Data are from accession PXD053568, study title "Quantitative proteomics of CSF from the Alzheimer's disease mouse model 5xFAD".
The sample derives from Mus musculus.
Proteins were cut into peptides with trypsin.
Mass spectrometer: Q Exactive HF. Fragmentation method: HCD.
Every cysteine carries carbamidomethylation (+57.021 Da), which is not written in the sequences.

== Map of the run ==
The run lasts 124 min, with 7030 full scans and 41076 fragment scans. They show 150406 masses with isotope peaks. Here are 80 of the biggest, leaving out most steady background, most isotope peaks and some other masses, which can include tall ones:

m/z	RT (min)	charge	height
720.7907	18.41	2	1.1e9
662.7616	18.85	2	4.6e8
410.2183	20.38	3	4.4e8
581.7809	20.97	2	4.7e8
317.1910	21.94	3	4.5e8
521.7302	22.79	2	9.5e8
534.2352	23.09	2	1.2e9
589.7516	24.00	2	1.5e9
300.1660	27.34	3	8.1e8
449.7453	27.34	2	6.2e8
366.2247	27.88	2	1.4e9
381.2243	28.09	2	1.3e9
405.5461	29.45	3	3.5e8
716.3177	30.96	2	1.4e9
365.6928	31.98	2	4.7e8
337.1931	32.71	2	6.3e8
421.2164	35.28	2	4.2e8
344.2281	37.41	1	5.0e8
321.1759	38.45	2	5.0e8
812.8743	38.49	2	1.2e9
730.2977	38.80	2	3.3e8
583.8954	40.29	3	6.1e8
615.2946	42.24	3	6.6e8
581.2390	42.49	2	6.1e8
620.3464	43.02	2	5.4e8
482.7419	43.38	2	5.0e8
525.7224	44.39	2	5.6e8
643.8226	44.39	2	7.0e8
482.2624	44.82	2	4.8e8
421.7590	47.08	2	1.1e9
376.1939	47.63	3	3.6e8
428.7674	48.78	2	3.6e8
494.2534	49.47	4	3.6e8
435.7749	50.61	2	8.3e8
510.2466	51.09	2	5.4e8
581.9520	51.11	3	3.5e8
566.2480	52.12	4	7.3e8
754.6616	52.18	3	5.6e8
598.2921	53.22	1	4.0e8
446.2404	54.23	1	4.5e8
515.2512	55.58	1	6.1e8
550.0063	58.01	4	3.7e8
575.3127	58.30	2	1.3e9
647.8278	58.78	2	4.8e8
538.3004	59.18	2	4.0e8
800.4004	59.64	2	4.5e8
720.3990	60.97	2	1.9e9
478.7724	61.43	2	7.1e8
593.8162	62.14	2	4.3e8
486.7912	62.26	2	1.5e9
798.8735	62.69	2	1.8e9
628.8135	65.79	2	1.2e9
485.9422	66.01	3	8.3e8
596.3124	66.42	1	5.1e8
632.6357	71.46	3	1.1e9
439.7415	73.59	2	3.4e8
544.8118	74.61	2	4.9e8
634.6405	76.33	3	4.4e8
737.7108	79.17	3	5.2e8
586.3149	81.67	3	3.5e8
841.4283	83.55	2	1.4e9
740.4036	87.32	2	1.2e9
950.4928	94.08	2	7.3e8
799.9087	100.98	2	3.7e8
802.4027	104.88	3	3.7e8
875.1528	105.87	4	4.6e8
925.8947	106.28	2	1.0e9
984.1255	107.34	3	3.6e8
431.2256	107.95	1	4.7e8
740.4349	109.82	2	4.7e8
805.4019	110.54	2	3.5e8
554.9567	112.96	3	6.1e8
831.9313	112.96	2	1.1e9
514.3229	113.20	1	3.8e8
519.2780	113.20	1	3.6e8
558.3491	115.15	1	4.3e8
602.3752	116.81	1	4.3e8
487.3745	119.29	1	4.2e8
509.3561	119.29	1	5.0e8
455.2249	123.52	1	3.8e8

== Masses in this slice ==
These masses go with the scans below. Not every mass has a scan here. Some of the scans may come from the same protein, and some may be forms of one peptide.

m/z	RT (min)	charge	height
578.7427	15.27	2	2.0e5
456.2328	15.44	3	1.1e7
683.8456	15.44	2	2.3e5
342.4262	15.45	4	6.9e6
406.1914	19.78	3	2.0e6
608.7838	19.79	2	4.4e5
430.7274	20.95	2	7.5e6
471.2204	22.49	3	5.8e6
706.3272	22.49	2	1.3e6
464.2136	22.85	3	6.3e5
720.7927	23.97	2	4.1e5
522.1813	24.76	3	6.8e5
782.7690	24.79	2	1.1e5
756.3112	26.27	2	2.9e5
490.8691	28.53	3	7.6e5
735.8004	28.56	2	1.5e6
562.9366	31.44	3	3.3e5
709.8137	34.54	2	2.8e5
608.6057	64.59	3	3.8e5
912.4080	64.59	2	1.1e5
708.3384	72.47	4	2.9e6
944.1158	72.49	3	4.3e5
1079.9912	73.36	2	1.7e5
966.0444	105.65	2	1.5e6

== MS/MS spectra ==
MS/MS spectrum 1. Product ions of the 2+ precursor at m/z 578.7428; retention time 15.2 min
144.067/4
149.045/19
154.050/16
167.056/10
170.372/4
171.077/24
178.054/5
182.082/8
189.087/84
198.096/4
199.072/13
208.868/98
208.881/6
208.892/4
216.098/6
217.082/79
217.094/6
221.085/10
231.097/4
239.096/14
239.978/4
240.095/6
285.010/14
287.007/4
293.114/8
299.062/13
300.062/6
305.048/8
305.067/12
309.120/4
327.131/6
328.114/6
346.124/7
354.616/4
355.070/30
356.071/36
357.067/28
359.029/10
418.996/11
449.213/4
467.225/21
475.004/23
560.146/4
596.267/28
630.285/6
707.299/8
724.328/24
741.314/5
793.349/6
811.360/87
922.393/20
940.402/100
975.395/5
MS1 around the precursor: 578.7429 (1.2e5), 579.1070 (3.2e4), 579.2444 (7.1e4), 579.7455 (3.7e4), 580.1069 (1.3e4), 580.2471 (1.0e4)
Assignments: 182.082 is y1; 189.087 is a2; 199.072 is b2-H2O; 216.098 is internal SQ; 217.082 is b2; 293.114 is y2-H2O; 328.114 is b3-H2O; 346.124 is b3; 449.213 is y3-H2O; 467.225 is y3; 596.267 is y4; 707.299 is y5-NH3; 724.328 is y5; 793.349 is y6-H2O; 811.360 is y6; 922.393 is y7-H2O; 940.402 is y7; 975.395 is b8
Best match: SEESQEREY
Est. probability: 0.99
Not ruled out: nothing close
From: Secretogranin-1 (Chgb, P16014)

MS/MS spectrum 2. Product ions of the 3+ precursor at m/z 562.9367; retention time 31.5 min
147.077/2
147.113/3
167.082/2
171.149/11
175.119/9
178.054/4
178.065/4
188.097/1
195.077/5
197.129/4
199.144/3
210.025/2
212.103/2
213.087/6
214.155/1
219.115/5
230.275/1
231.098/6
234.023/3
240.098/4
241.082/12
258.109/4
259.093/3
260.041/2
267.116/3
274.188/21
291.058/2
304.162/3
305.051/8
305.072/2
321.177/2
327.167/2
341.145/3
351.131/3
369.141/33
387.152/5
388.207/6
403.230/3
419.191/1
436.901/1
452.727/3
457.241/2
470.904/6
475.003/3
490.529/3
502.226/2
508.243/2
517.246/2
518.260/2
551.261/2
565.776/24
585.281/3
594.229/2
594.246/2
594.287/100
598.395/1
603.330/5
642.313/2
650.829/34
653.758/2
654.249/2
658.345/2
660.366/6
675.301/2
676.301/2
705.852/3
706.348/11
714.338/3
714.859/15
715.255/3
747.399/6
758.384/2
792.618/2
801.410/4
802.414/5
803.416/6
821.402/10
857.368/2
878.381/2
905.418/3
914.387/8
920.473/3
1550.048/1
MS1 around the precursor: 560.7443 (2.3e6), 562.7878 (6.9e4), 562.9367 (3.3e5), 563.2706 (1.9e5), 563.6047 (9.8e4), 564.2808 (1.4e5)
Assignments: 175.119 is y1; 231.098 is a2; 240.098 is internal EQ-H2O; 241.082 is b2-H2O; 258.109 is internal EQ; 259.093 is b2; 274.188 is y2; 369.141 is b3-H2O; 387.152 is b3; 388.207 is y6 2+; 403.230 is y3; 452.727 is y7 2+; 502.226 is internal EESR; 508.243 is y8-H2O 2+; 517.246 is y8 2+; 565.776 is y9 2+; 585.281 is y10-H2O 2+; 594.287 is y10 2+; 642.313 is y11-NH3 2+; 650.829 is y11 2+; 705.852 is y12-H2O 2+; 706.348 is y12-NH3 2+; 714.859 is y12 2+; 758.384 is y6-NH3
Best match: EEQLGPEESREEVR
Est. probability: 0.99
Not ruled out: nothing close
From: Secretogranin-1 (Chgb, P16014)

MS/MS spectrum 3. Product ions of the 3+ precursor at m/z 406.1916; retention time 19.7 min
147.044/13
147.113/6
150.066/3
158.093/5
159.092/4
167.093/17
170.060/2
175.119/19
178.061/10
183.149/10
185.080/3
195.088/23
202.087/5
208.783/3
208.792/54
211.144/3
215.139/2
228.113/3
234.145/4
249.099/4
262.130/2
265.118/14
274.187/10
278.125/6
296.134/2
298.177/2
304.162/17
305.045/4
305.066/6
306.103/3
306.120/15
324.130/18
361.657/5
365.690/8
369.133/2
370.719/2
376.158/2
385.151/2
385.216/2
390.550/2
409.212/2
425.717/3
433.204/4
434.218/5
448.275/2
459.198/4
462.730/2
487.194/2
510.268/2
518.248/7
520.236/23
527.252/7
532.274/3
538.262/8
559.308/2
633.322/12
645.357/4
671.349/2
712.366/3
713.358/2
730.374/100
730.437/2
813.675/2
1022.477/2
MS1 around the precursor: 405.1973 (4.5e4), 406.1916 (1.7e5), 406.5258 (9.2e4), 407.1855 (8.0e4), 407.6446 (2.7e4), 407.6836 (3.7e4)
Assignments: 158.093 is y1-NH3; 167.093 is internal GH-CO; 175.119 is y1; 183.149 is internal PL-CO; 195.088 is internal GH; 211.144 is internal PL; 265.118 is a2; 298.177 is internal PLS; 304.162 is y2; 306.120 is internal EGH-H2O; 324.130 is internal EGH; 365.690 is y6 2+; 433.204 is y3; 434.218 is y7 2+; 459.198 is a4; 462.730 is y8 2+; 487.194 is b4; 518.248 is y9-H2O 2+; 520.236 is y4; 527.252 is y9 2+; 633.322 is y5; 712.366 is y6-H2O; 730.374 is y6
Best match: YEGHPLSEER
Est. probability: 0.99
Not ruled out: nothing close
From: Secretogranin-1 (Chgb, P16014)

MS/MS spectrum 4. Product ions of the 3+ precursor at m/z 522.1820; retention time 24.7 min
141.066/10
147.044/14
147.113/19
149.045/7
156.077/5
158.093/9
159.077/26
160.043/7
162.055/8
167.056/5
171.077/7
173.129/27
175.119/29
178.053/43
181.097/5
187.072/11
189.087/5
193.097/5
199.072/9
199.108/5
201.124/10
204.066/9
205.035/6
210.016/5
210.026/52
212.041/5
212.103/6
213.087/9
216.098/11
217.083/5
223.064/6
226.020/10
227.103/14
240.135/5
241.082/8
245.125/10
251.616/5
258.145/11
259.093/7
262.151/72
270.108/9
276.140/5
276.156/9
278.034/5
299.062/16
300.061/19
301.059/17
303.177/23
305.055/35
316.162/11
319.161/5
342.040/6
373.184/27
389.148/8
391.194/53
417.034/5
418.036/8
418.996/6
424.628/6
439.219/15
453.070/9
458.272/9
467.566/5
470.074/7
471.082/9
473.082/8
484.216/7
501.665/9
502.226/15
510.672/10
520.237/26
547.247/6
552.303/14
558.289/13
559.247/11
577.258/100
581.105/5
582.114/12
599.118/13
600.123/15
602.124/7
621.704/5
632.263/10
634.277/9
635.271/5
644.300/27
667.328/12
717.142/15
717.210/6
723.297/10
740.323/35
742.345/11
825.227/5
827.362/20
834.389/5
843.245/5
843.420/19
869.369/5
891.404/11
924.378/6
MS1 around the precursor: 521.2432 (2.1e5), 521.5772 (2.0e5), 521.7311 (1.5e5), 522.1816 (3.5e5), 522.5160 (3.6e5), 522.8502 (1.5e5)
Assignments: 141.066 is b2-H2O; 158.093 is y1-NH3; 159.077 is b2; 175.119 is y1; 245.125 is y2-NH3; 251.616 is y4-H2O 2+; 262.151 is y2; 373.184 is y3-H2O; 391.194 is y3; 470.074 is b4; 502.226 is y4-H2O; 520.237 is y4; 559.247 is y5-H2O; 577.258 is y5; 581.105 is b5-H2O; 599.118 is b5; 723.297 is y6-NH3; 740.323 is y6; 869.369 is y7
Best match: ASEEEPEYGEESR with an iron(III) ion in place of three protons (+52.911 Da); the site is not settled
Est. probability: 0.90
Not ruled out: nothing close
From: Secretogranin-1 (Chgb, P16014)

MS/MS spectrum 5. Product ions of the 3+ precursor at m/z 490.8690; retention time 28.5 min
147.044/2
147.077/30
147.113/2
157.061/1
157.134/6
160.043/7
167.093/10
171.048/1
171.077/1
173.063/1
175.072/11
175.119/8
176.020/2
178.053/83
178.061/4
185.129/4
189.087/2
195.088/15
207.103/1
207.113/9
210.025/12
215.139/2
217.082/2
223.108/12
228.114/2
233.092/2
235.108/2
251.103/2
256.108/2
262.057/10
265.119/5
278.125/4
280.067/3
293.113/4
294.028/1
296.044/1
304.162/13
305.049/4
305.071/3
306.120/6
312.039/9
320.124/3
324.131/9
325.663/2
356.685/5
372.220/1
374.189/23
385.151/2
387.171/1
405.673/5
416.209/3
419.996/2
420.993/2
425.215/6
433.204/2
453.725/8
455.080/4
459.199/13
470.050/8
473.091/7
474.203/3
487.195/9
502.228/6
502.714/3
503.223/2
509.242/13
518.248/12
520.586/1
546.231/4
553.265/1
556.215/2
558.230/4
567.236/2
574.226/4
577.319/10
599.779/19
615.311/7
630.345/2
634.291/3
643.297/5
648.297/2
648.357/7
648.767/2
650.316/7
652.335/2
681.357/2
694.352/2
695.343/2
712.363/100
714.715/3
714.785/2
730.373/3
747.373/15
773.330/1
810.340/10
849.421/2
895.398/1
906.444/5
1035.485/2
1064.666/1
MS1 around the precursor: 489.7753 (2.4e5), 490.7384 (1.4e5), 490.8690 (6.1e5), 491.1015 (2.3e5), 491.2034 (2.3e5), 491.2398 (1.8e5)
Against scan 3, this peptide measures about 254.03 Da heavier. Recurring here: that scan's y1, y2 and y3.
Assignments: 147.077 is a2; 157.061 is b2-H2O; 175.072 is b2; 175.119 is y1; 304.162 is y2; 306.120 is internal EGH-H2O; 320.124 is b3-H2O; 324.131 is internal EGH; 356.685 is y6-H3PO4 2+; 405.673 is y6 2+; 425.215 is y7-H3PO4 2+; 433.204 is y3; 453.725 is y8-H3PO4 2+; 474.203 is y7 2+; 487.195 is internal YEGH; 502.228 is y4-H3PO4; 502.714 is y8 2+; 518.248 is y9-H3PO4 2+; 558.230 is y9-H2O 2+; 567.236 is y9 2+; 599.779 is y10-H3PO4 2+; 615.311 is y5-H3PO4; 643.297 is y11-H3PO4 2+; 648.767 is y10 2+; 712.363 is y6-H3PO4; 810.340 is y6; 849.421 is y7-H3PO4; 906.444 is y8-H3PO4; 1035.485 is y9-H3PO4
Best match: SSYEGHPLS(+79.97)EER
Est. probability: 0.98
Not ruled out: nothing close
From: Secretogranin-1 (Chgb, P16014)

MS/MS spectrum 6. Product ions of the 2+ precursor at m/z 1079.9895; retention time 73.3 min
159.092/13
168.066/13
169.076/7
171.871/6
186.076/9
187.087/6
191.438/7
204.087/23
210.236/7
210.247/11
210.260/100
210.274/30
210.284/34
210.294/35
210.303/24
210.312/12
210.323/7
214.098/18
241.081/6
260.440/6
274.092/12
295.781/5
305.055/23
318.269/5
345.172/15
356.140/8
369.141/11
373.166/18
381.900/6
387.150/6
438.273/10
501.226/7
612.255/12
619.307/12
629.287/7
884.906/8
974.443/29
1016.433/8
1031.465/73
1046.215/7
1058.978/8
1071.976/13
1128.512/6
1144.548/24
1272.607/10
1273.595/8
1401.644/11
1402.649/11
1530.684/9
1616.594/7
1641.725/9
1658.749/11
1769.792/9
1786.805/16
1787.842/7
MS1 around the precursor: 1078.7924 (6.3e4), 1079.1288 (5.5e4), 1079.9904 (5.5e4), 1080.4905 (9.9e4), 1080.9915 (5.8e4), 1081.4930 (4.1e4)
Assignments: 159.092 is W immonium; 345.172 is a2; 369.141 is internal QEE-H2O; 373.166 is b2; 387.150 is internal QEE; 501.226 is b3; 612.255 is b4-NH3; 619.307 is y5; 629.287 is b4; 884.906 is y15-H2O 2+; 974.443 is y8; 1031.465 is y9; 1128.512 is b8; 1144.548 is y10; 1272.607 is y11; 1401.644 is y12; 1402.649 is y12 isotope; 1530.684 is y13; 1641.725 is y14-NH3; 1658.749 is y14; 1769.792 is y15-NH3; 1786.805 is y15
Best match: WWQQEEQLGPEESREEV
Est. probability: 0.99
Not ruled out: nothing close
From: Secretogranin-1 (Chgb, P16014)

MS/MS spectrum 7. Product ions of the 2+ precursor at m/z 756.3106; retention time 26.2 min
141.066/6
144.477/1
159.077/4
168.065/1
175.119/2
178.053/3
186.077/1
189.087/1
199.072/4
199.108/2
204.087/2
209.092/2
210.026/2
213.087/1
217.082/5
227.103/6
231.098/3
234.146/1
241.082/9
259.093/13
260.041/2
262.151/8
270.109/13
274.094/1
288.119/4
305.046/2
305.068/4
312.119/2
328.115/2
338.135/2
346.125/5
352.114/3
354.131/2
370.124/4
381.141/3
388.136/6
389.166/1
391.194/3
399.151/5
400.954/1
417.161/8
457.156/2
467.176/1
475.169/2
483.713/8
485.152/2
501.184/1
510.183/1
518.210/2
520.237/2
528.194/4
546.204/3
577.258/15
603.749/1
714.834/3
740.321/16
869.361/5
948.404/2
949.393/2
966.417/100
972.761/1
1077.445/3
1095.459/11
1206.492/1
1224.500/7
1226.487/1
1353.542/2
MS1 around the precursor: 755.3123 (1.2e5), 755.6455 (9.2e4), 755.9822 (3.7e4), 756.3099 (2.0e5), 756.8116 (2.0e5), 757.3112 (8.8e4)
Relative to scan 4, this peptide measures about 52.92 Da lighter. Recurring here: scan 4's b2, y1, y2, y3, y4, y5, y6 and y7. Shifted by that mass: scan 4's b4 to 417.161, b5 to 546.204.
Assignments: 141.066 is b2-H2O; 159.077 is b2; 175.119 is y1; 189.087 is internal SE-CO; 199.072 is internal SE-H2O; 199.108 is internal EP-CO; 209.092 is internal EP-H2O; 217.082 is internal SE; 227.103 is internal EP; 231.098 is internal EE-CO; 241.082 is internal EE-H2O; 259.093 is internal EE; 262.151 is y2; 270.109 is b3-H2O; 288.119 is b3; 328.115 is internal SEE-H2O; 346.125 is internal SEE; 370.124 is internal EEE-H2O; 388.136 is internal EEE; 389.166 is a4; 391.194 is y3; 399.151 is b4-H2O; 417.161 is b4; 475.169 is internal SEEE; 483.713 is y8 2+; 518.210 is a5; 520.237 is y4; 528.194 is b5-H2O; 546.204 is b5; 577.258 is y5; 603.749 is y10-H2O 2+; 740.321 is y6; 869.361 is y7; 948.404 is y8-H2O; 949.393 is y8-NH3; 966.417 is y8; 1077.445 is y9-H2O; 1095.459 is y9; 1206.492 is y10-H2O; 1224.500 is y10; 1353.542 is y11
Best match: ASEEEPEYGEESR
Est. probability: 0.99
Not ruled out: nothing close
From: Secretogranin-1 (Chgb, P16014)

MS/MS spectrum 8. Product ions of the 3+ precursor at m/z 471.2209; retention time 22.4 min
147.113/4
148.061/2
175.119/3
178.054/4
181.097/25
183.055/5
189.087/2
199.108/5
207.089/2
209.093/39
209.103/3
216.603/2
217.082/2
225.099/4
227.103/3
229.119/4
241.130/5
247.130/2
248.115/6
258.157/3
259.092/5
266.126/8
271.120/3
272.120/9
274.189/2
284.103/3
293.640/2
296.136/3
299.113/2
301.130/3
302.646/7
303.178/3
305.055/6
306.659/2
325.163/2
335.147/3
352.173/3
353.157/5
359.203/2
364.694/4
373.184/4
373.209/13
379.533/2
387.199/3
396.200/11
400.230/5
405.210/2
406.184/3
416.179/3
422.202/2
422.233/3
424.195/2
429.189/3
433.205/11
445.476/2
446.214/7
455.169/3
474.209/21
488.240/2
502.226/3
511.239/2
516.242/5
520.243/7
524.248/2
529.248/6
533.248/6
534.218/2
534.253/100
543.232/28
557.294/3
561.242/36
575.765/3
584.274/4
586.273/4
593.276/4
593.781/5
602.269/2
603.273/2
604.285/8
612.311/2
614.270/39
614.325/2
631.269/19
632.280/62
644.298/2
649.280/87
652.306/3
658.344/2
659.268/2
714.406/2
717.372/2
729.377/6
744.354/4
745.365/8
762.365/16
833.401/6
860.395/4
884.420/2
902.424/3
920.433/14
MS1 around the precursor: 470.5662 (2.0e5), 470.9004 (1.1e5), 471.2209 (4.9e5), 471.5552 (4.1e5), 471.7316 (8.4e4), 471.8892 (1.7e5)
Assignments: 148.061 is y1; 189.087 is internal DT-CO; 199.108 is a2; 207.089 is internal HS-H2O; 209.093 is b2-H2O; 209.103 is internal AH; 217.082 is internal DT; 225.099 is internal HS; 227.103 is b2; 229.119 is internal LD; 258.157 is internal TR; 259.092 is y2-H2O; 266.126 is internal GAH; 296.136 is internal AHS; 353.157 is internal GAHS; 373.184 is b8-H2O 2+; 387.199 is internal TRE; 416.179 is y3-NH3; 433.205 is y3; 474.209 is b5-H2O; 502.226 is internal DTRE; 516.242 is y4-H2O; 520.243 is y9-H2O 2+; 529.248 is y9 2+; 534.253 is y4; 561.242 is b6-H2O; 584.274 is y11-H2O 2+; 593.276 is y11 2+; 593.781 is y11 2+ isotope; 631.269 is y5-H2O; 632.280 is b7-H2O; 649.280 is y5; 744.354 is y6-H2O; 745.365 is b8-H2O; 762.365 is y6; 833.401 is y7; 860.395 is b9-H2O; 902.424 is y8-H2O; 920.433 is y8
Best match: EPGAHSALDTREE
Est. probability: 0.99
Not ruled out: nothing close
From: Secretogranin-1 (Chgb, P16014)

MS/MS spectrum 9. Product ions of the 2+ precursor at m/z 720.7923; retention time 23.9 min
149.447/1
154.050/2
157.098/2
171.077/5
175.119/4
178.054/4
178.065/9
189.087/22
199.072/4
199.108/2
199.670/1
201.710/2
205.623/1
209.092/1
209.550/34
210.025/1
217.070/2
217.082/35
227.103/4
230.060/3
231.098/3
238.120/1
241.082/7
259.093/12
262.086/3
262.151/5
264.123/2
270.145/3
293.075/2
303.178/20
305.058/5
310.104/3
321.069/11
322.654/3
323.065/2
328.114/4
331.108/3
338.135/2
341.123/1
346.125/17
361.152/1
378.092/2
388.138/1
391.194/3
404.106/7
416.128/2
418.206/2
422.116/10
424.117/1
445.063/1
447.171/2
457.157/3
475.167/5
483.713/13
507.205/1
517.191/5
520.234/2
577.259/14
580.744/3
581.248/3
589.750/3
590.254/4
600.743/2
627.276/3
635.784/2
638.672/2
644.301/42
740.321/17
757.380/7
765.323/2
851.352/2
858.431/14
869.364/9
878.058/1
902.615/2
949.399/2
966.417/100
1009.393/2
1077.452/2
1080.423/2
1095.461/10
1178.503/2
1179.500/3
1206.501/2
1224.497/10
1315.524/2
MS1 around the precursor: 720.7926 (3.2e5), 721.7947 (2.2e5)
Compared with scan 7, this peptide measures about 71.04 Da lighter. Shared peaks include scan 7's y4, y5, y6, y7, y8, y8 2+, y9 and y10. Shifted by that mass: scan 7's b3 to 217.082 (b2 here), b4 to 346.125 (b3 here), b5 to 475.167 (b4 here).
Assignments: 175.119 is y1; 189.087 is a2; 199.072 is b2-H2O; 199.108 is internal EP-CO; 209.092 is internal EP-H2O; 217.082 is b2; 227.103 is internal EP; 231.098 is internal EE-CO; 241.082 is internal EE-H2O; 259.093 is internal EE; 262.151 is y2; 328.114 is b3-H2O; 346.125 is b3; 388.138 is internal EEE; 391.194 is y3; 447.171 is a4; 457.157 is b4-H2O; 475.167 is b4; 483.713 is y8 2+; 520.234 is y4; 577.259 is y5; 740.321 is y6; 851.352 is y7-H2O; 869.364 is y7; 949.399 is y8-NH3; 966.417 is y8; 1077.452 is y9-H2O; 1095.461 is y9; 1206.501 is y10-H2O; 1224.497 is y10
Best match: SEEEPEYGEESR
Est. probability: 0.99
Not ruled out: nothing close
From: Secretogranin-1 (Chgb, P16014)

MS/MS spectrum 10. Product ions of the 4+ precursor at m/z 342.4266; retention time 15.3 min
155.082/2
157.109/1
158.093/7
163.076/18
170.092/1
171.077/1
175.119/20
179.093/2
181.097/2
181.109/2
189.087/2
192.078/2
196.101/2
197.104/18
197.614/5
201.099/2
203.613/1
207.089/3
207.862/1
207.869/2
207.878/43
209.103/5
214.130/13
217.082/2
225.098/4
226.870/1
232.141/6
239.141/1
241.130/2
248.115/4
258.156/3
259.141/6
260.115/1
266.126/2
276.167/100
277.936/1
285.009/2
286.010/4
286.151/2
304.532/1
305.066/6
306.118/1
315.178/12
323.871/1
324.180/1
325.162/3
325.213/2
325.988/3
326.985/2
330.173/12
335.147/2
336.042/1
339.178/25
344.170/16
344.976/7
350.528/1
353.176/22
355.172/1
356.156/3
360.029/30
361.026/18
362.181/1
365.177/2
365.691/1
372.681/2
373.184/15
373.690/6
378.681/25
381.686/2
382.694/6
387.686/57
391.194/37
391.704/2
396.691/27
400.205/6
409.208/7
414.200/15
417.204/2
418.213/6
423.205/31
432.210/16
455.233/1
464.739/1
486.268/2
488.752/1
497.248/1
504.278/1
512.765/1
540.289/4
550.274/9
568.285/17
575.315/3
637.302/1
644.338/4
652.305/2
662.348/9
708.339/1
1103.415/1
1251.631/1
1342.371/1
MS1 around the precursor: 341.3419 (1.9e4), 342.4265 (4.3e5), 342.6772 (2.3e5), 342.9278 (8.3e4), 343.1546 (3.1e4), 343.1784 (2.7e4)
Assignments: 155.082 is internal PG; 157.109 is y1-H2O; 158.093 is y1-NH3; 175.119 is y1; 181.109 is internal AH-CO; 189.087 is internal DT-CO; 196.101 is y3 2+; 197.104 is b2-NH3; 207.089 is internal HS-H2O; 209.103 is internal AH; 214.130 is b2; 217.082 is internal DT; 225.098 is internal HS; 258.156 is y2-H2O; 259.141 is y2-NH3; 266.126 is internal GAH; 276.167 is y2; 286.151 is internal RE; 315.178 is a3; 325.162 is b3-H2O; 344.170 is b7-H2O 2+; 353.176 is b7 2+; 373.184 is y3-H2O; 387.686 is b8-H2O 2+; 391.194 is y3; 396.691 is b8 2+; 400.205 is y7 2+; 432.210 is b9 2+; 455.233 is y9-H2O 2+; 486.268 is y4-H2O; 488.752 is b10 2+; 497.248 is b5; 504.278 is y4; 512.765 is y10 2+; 540.289 is a6; 550.274 is b6-H2O; 568.285 is b6; 575.315 is y5; 644.338 is y6-H2O; 662.348 is y6
Best match: GREPGAHSALDTR
Est. probability: 0.99
Not ruled out: nothing close
From: Secretogranin-1 (Chgb, P16014)

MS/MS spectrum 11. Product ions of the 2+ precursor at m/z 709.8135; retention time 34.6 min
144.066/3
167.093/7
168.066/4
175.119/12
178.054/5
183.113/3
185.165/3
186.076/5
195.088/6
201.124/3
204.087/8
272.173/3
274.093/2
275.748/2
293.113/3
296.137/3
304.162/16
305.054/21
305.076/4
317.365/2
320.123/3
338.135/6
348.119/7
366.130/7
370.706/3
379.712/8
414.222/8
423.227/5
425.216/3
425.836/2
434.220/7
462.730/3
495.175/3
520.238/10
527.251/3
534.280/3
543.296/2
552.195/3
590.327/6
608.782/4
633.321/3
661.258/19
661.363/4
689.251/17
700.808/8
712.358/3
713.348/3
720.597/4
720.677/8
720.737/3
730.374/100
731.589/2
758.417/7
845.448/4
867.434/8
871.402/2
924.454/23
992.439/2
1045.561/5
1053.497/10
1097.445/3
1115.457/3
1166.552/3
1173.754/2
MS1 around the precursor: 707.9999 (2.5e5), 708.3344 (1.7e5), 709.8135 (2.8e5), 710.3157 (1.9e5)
Relative to scan 3, the neutral mass is about 202.06 Da heavier. Recurring here: that scan's y1, y2, y4, y5, y6, y7 2+, y8 2+ and y9 2+. Moved by the same mass: that scan's b4 to 689.251 (b6 here).
Assignments: 167.093 is internal GH-CO; 175.119 is y1; 183.113 is internal LS-H2O; 195.088 is internal GH; 201.124 is internal LS; 293.113 is internal YE; 304.162 is y2; 338.135 is a3; 348.119 is b3-H2O; 366.130 is b3; 425.216 is y7-H2O 2+; 434.220 is y7 2+; 462.730 is y8 2+; 495.175 is b4; 520.238 is y4; 527.251 is y9 2+; 552.195 is b5; 608.782 is y10 2+; 633.321 is y5; 661.258 is a6; 689.251 is b6; 700.808 is precursor-H2O 2+; 712.358 is y6-H2O; 713.348 is y6-NH3; 730.374 is y6; 867.434 is y7; 924.454 is y8; 1053.497 is y9; 1097.445 is b10-H2O; 1115.457 is b10
Best match: (+27.99)-SSYEGHPLSEER
Est. probability: 0.75
Not ruled out: S(+27.99)SYEGHPLSEER, 0.05; SS(+27.99)YEGHPLSEER, 0.05
From: Secretogranin-1 (Chgb, P16014)

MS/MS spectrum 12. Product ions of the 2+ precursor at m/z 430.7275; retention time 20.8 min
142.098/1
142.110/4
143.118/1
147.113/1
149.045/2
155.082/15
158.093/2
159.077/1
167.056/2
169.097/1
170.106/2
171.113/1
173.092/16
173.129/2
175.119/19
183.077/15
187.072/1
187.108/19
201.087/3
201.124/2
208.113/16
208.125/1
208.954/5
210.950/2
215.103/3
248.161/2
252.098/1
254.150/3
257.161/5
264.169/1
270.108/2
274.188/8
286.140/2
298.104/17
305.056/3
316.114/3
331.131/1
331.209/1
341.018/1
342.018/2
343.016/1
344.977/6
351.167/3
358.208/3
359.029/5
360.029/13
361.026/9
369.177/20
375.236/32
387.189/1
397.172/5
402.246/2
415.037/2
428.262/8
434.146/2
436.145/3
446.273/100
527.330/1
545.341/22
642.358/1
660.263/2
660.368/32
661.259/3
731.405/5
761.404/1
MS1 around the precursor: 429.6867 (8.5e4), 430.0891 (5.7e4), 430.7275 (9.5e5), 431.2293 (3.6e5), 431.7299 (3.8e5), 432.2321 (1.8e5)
Assignments: 143.118 is internal VA-CO; 158.093 is y1-NH3; 159.077 is internal AD-CO; 171.113 is internal VA; 173.092 is a2; 173.129 is internal TV-CO; 175.119 is y1; 183.077 is b2-H2O; 187.072 is internal AD; 187.108 is internal DV-CO; 201.087 is b2; 201.124 is internal TV; 215.103 is internal DV; 257.161 is y2-NH3; 264.169 is y5-H2O 2+; 274.188 is y2; 286.140 is internal ADV; 298.104 is b3-H2O; 316.114 is b3; 358.208 is y3-NH3; 375.236 is y3; 387.189 is internal DVAT; 397.172 is b4-H2O; 428.262 is y4-H2O; 446.273 is y4; 527.330 is y5-H2O; 545.341 is y5; 642.358 is y6-H2O; 660.368 is y6; 731.405 is y7
Best match: EADVATVR
Est. probability: 0.99
Not ruled out: nothing close
From: Secretogranin-1 (Chgb, P16014)

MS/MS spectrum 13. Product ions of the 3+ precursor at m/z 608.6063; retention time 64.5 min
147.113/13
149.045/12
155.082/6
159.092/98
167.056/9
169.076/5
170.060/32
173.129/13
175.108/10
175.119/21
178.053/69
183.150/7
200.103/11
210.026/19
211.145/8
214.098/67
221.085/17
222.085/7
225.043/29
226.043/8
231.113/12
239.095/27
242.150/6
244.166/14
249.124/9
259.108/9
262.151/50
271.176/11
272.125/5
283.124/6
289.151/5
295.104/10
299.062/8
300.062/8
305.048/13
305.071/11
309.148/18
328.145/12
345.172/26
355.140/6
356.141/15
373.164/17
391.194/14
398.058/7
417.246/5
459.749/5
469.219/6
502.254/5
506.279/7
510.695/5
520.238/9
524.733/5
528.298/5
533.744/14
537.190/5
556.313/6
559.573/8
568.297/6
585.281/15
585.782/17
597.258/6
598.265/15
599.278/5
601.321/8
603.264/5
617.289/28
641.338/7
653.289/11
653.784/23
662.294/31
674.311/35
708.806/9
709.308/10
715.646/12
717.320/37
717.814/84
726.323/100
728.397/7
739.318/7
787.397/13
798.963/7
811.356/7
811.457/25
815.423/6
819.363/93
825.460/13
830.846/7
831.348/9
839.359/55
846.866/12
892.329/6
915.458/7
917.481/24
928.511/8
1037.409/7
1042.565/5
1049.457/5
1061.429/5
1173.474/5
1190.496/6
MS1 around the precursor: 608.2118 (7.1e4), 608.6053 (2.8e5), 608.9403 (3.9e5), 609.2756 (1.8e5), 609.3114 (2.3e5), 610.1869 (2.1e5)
Assignments: 155.082 is internal GP; 159.092 is W immonium; 175.119 is y1; 242.150 is internal QL; 262.151 is y2; 309.148 is y5 2+; 345.172 is a2; 373.164 is b2; 391.194 is y3; 520.238 is y4; 524.733 is y9-H2O 2+; 533.744 is y9 2+; 537.190 is internal QQEE(+21.98); 598.265 is y10 2+; 599.278 is y5-H2O; 617.289 is y5; 653.289 is y11-H2O 2+; 653.784 is y11-NH3 2+; 662.294 is y11 2+; 674.311 is y6; 717.320 is y12-H2O 2+; 717.814 is y12-NH3 2+; 726.323 is y12 2+; 787.397 is y7; 819.363 is y13 2+; 892.329 is b6-NH3; 915.458 is y8; 1037.409 is b7; 1049.457 is y9-NH3; 1190.496 is b9-NH3
Best match: WWQQEEQLGPEESR with a sodium ion in place of a proton (+21.982 Da) (unlocalised)
Est. probability: 0.90
Not ruled out: nothing close
From: Secretogranin-1 (Chgb, P16014)

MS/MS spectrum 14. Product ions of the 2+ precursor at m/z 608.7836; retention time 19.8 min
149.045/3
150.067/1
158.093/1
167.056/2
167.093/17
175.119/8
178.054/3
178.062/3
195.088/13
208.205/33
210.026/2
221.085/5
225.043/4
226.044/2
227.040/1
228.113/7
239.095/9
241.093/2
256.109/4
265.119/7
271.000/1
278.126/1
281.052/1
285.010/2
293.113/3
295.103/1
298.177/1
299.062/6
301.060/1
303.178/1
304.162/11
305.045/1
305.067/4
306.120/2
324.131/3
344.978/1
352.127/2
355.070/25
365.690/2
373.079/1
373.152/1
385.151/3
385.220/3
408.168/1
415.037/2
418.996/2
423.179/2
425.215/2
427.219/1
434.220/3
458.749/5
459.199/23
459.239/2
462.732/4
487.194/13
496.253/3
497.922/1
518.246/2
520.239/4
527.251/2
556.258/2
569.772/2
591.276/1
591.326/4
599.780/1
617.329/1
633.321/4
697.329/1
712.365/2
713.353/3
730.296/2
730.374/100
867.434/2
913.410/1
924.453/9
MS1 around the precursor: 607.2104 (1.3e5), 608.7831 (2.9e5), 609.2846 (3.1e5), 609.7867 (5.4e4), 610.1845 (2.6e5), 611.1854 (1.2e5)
Same neutral mass as scan 3, in a different charge state and at about the same time. The peaks in common include that scan's y2, y4, y5, y6, y6 2+, y7 2+, y8 2+ and y9 2+.
Assignments: 158.093 is y1-NH3; 167.093 is internal GH-CO; 175.119 is y1; 195.088 is internal GH; 265.119 is a2; 293.113 is b2; 298.177 is internal PLS; 304.162 is y2; 306.120 is internal EGH-H2O; 324.131 is internal EGH; 365.690 is y6 2+; 425.215 is y7-H2O 2+; 427.219 is internal PLSE; 434.220 is y7 2+; 459.199 is a4; 462.732 is y8 2+; 487.194 is b4; 518.246 is y9-H2O 2+; 520.239 is y4; 527.251 is y9 2+; 556.258 is internal PLSEE; 599.780 is precursor-H2O 2+; 633.321 is y5; 697.329 is b6; 712.365 is y6-H2O; 713.353 is y6-NH3; 730.374 is y6; 867.434 is y7; 913.410 is b8; 924.453 is y8
Best match: YEGHPLSEER
Est. probability: 0.99
Not ruled out: nothing close
From: Secretogranin-1 (Chgb, P16014)

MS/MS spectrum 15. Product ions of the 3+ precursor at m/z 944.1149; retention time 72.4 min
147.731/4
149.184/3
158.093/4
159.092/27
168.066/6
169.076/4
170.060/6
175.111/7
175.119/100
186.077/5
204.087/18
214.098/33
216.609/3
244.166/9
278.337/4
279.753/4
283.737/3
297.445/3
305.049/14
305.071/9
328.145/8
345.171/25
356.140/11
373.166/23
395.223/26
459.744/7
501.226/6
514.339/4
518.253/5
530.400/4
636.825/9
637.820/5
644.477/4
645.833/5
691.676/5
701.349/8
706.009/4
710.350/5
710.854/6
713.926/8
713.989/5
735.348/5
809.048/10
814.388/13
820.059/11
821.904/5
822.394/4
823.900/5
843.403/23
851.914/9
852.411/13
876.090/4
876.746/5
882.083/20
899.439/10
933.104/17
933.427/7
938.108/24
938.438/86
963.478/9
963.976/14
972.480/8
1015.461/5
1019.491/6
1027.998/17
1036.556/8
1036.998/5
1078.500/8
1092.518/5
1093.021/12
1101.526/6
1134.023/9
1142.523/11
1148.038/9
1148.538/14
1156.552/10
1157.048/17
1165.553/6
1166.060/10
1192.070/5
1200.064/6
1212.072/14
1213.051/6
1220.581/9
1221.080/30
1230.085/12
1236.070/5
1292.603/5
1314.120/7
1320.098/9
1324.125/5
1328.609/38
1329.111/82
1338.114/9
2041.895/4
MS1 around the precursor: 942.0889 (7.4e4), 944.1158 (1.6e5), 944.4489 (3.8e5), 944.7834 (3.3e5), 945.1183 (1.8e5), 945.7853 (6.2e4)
Against scan 13, this peptide measures about 1006.53 Da heavier. The peaks in common include scan 13's b2 and y1. Moved by the same mass, divided by the ion's charge: that scan's y9 2+ to 1036.998 (y17 2+ here), y10 2+ to 1101.526 (y18 2+ here), y11 2+ to 1165.553 (y19 2+ here).
Assignments: 158.093 is y1-NH3; 159.092 is W immonium; 175.119 is y1; 345.171 is a2; 373.166 is b2; 395.223 is y6 2+; 459.744 is y7 2+; 501.226 is b3; 636.825 is y10-H2O 2+; 645.833 is y10 2+; 701.349 is y11-H2O 2+; 710.350 is y11 2+; 710.854 is y11 2+ isotope; 814.388 is y13-H2O 2+; 820.059 is y20 3+; 843.403 is y14-NH3 2+; 851.914 is y14 2+; 852.411 is y14 2+ isotope; 882.083 is y21 3+; 938.108 is precursor-H2O 3+; 938.438 is precursor-NH3 3+; 963.478 is y16-H2O 2+; 963.976 is y16-NH3 2+; 972.480 is y16 2+; 1027.998 is y17-H2O 2+; 1036.998 is y17 2+; 1092.518 is y18-H2O 2+; 1093.021 is y18-NH3 2+; 1101.526 is y18 2+; 1156.552 is y19-H2O 2+; 1157.048 is y19-NH3 2+; 1165.553 is y19 2+; 1166.060 is y19 2+ isotope; 1220.581 is y20-H2O 2+; 1221.080 is y20-NH3 2+; 1314.120 is y21-NH3 2+; 1320.098 is b21-NH3 2+; 1328.609 is b21 2+; 1329.111 is b21 2+ isotope; 2041.895 is b16
Best match: WWQQEEQLGPEESREEVRFPDR
Est. probability: 0.99
Not ruled out: nothing close
From: Secretogranin-1 (Chgb, P16014)

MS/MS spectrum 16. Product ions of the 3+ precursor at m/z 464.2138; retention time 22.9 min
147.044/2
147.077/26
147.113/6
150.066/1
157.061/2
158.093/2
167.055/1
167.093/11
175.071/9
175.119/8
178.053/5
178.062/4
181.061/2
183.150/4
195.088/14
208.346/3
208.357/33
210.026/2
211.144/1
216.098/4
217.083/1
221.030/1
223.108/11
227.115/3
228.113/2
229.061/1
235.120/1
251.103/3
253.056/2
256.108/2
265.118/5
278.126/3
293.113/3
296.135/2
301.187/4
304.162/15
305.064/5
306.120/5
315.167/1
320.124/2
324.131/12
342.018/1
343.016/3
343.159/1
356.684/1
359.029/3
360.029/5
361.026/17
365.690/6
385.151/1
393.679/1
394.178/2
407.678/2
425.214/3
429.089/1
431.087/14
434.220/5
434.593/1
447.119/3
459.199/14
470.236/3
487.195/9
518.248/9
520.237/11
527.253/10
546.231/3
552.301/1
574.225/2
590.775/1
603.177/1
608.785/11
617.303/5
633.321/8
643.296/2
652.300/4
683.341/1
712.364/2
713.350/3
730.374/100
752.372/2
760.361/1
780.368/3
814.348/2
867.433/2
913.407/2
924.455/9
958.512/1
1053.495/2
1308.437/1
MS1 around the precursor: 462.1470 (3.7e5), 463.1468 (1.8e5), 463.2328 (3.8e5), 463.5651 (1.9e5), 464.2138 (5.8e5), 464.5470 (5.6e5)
Compared with scan 5, this peptide measures about 79.97 Da lighter. Shared peaks include scan 5's b2, y1 and y2. Shifted by that mass, divided by the ion's charge: scan 5's y6 to 730.374, y6 2+ to 365.690, y7 2+ to 434.220, y9 2+ to 527.253, y10 2+ to 608.785.
Assignments: 147.077 is a2; 157.061 is b2-H2O; 158.093 is y1-NH3; 167.093 is internal GH-CO; 175.071 is b2; 175.119 is y1; 183.150 is internal PL-CO; 195.088 is internal GH; 211.144 is internal PL; 217.083 is internal SE; 223.108 is internal SY-CO; 235.120 is internal HP; 251.103 is internal SY; 265.118 is internal YE-CO; 293.113 is internal YE; 304.162 is y2; 306.120 is internal EGH-H2O; 320.124 is b3-H2O; 324.131 is internal EGH; 356.684 is y6-H2O 2+; 365.690 is y6 2+; 425.214 is y7-H2O 2+; 434.220 is y7 2+; 487.195 is internal YEGH; 518.248 is y9-H2O 2+; 520.237 is y4; 527.253 is y9 2+; 608.785 is y10 2+; 633.321 is y5; 643.296 is y11-H2O 2+; 652.300 is y11 2+; 712.364 is y6-H2O; 713.350 is y6-NH3; 730.374 is y6; 867.433 is y7; 924.455 is y8; 1053.495 is y9
Best match: SSYEGHPLSEER
Est. probability: 0.99
Not ruled out: nothing close
From: Secretogranin-1 (Chgb, P16014)

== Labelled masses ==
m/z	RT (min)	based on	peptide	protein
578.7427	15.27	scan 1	SEESQEREY	Chgb
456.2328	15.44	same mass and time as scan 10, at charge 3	GREPGAHSALDTR	Chgb
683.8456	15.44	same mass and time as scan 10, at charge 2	GREPGAHSALDTR	Chgb
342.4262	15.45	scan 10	GREPGAHSALDTR	Chgb
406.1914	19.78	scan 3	YEGHPLSEER	Chgb
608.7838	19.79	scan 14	YEGHPLSEER	Chgb
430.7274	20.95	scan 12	EADVATVR	Chgb
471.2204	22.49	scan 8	EPGAHSALDTREE	Chgb
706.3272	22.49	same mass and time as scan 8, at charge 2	EPGAHSALDTREE	Chgb
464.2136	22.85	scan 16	SSYEGHPLSEER	Chgb
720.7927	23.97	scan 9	SEEEPEYGEESR	Chgb
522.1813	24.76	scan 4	ASEEEPEYGEESR, carrying an iron(III) ion in place of three protons (+52.911 Da) at an undetermined site	Chgb
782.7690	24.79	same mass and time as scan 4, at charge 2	ASEEEPEYGEESR plus an iron(III) ion in place of three protons (+52.911 Da), site not determined	Chgb
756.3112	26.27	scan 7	ASEEEPEYGEESR	Chgb
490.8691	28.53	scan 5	SSYEGHPLS(+79.97)EER	Chgb
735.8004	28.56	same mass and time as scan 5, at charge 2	SSYEGHPLS(+79.97)EER	Chgb
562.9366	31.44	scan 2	EEQLGPEESREEVR	Chgb
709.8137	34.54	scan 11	(+27.99)-SSYEGHPLSEER (site uncertain)	Chgb
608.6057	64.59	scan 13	WWQQEEQLGPEESR + a sodium ion in place of a proton (+21.982 Da) (site open)	Chgb
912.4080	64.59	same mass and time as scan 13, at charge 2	WWQQEEQLGPEESR with a sodium ion in place of a proton (+21.982 Da); the site is not settled	Chgb
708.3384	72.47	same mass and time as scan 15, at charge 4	WWQQEEQLGPEESREEVRFPDR	Chgb
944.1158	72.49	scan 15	WWQQEEQLGPEESREEVRFPDR	Chgb
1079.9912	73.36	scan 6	WWQQEEQLGPEESREEV	Chgb
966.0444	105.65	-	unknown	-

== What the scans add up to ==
- Scans 1, 2, 3, 4, 5, 6, 7, 8, 9, 10, 11, 12, 13, 14, 15 and 16: 12 peptides of Secretogranin-1 (Chgb, P16014). These scans cover residues 300-311, 320-327, 341-353, 375-383, 421-435 and 481-502 of its 677 residues.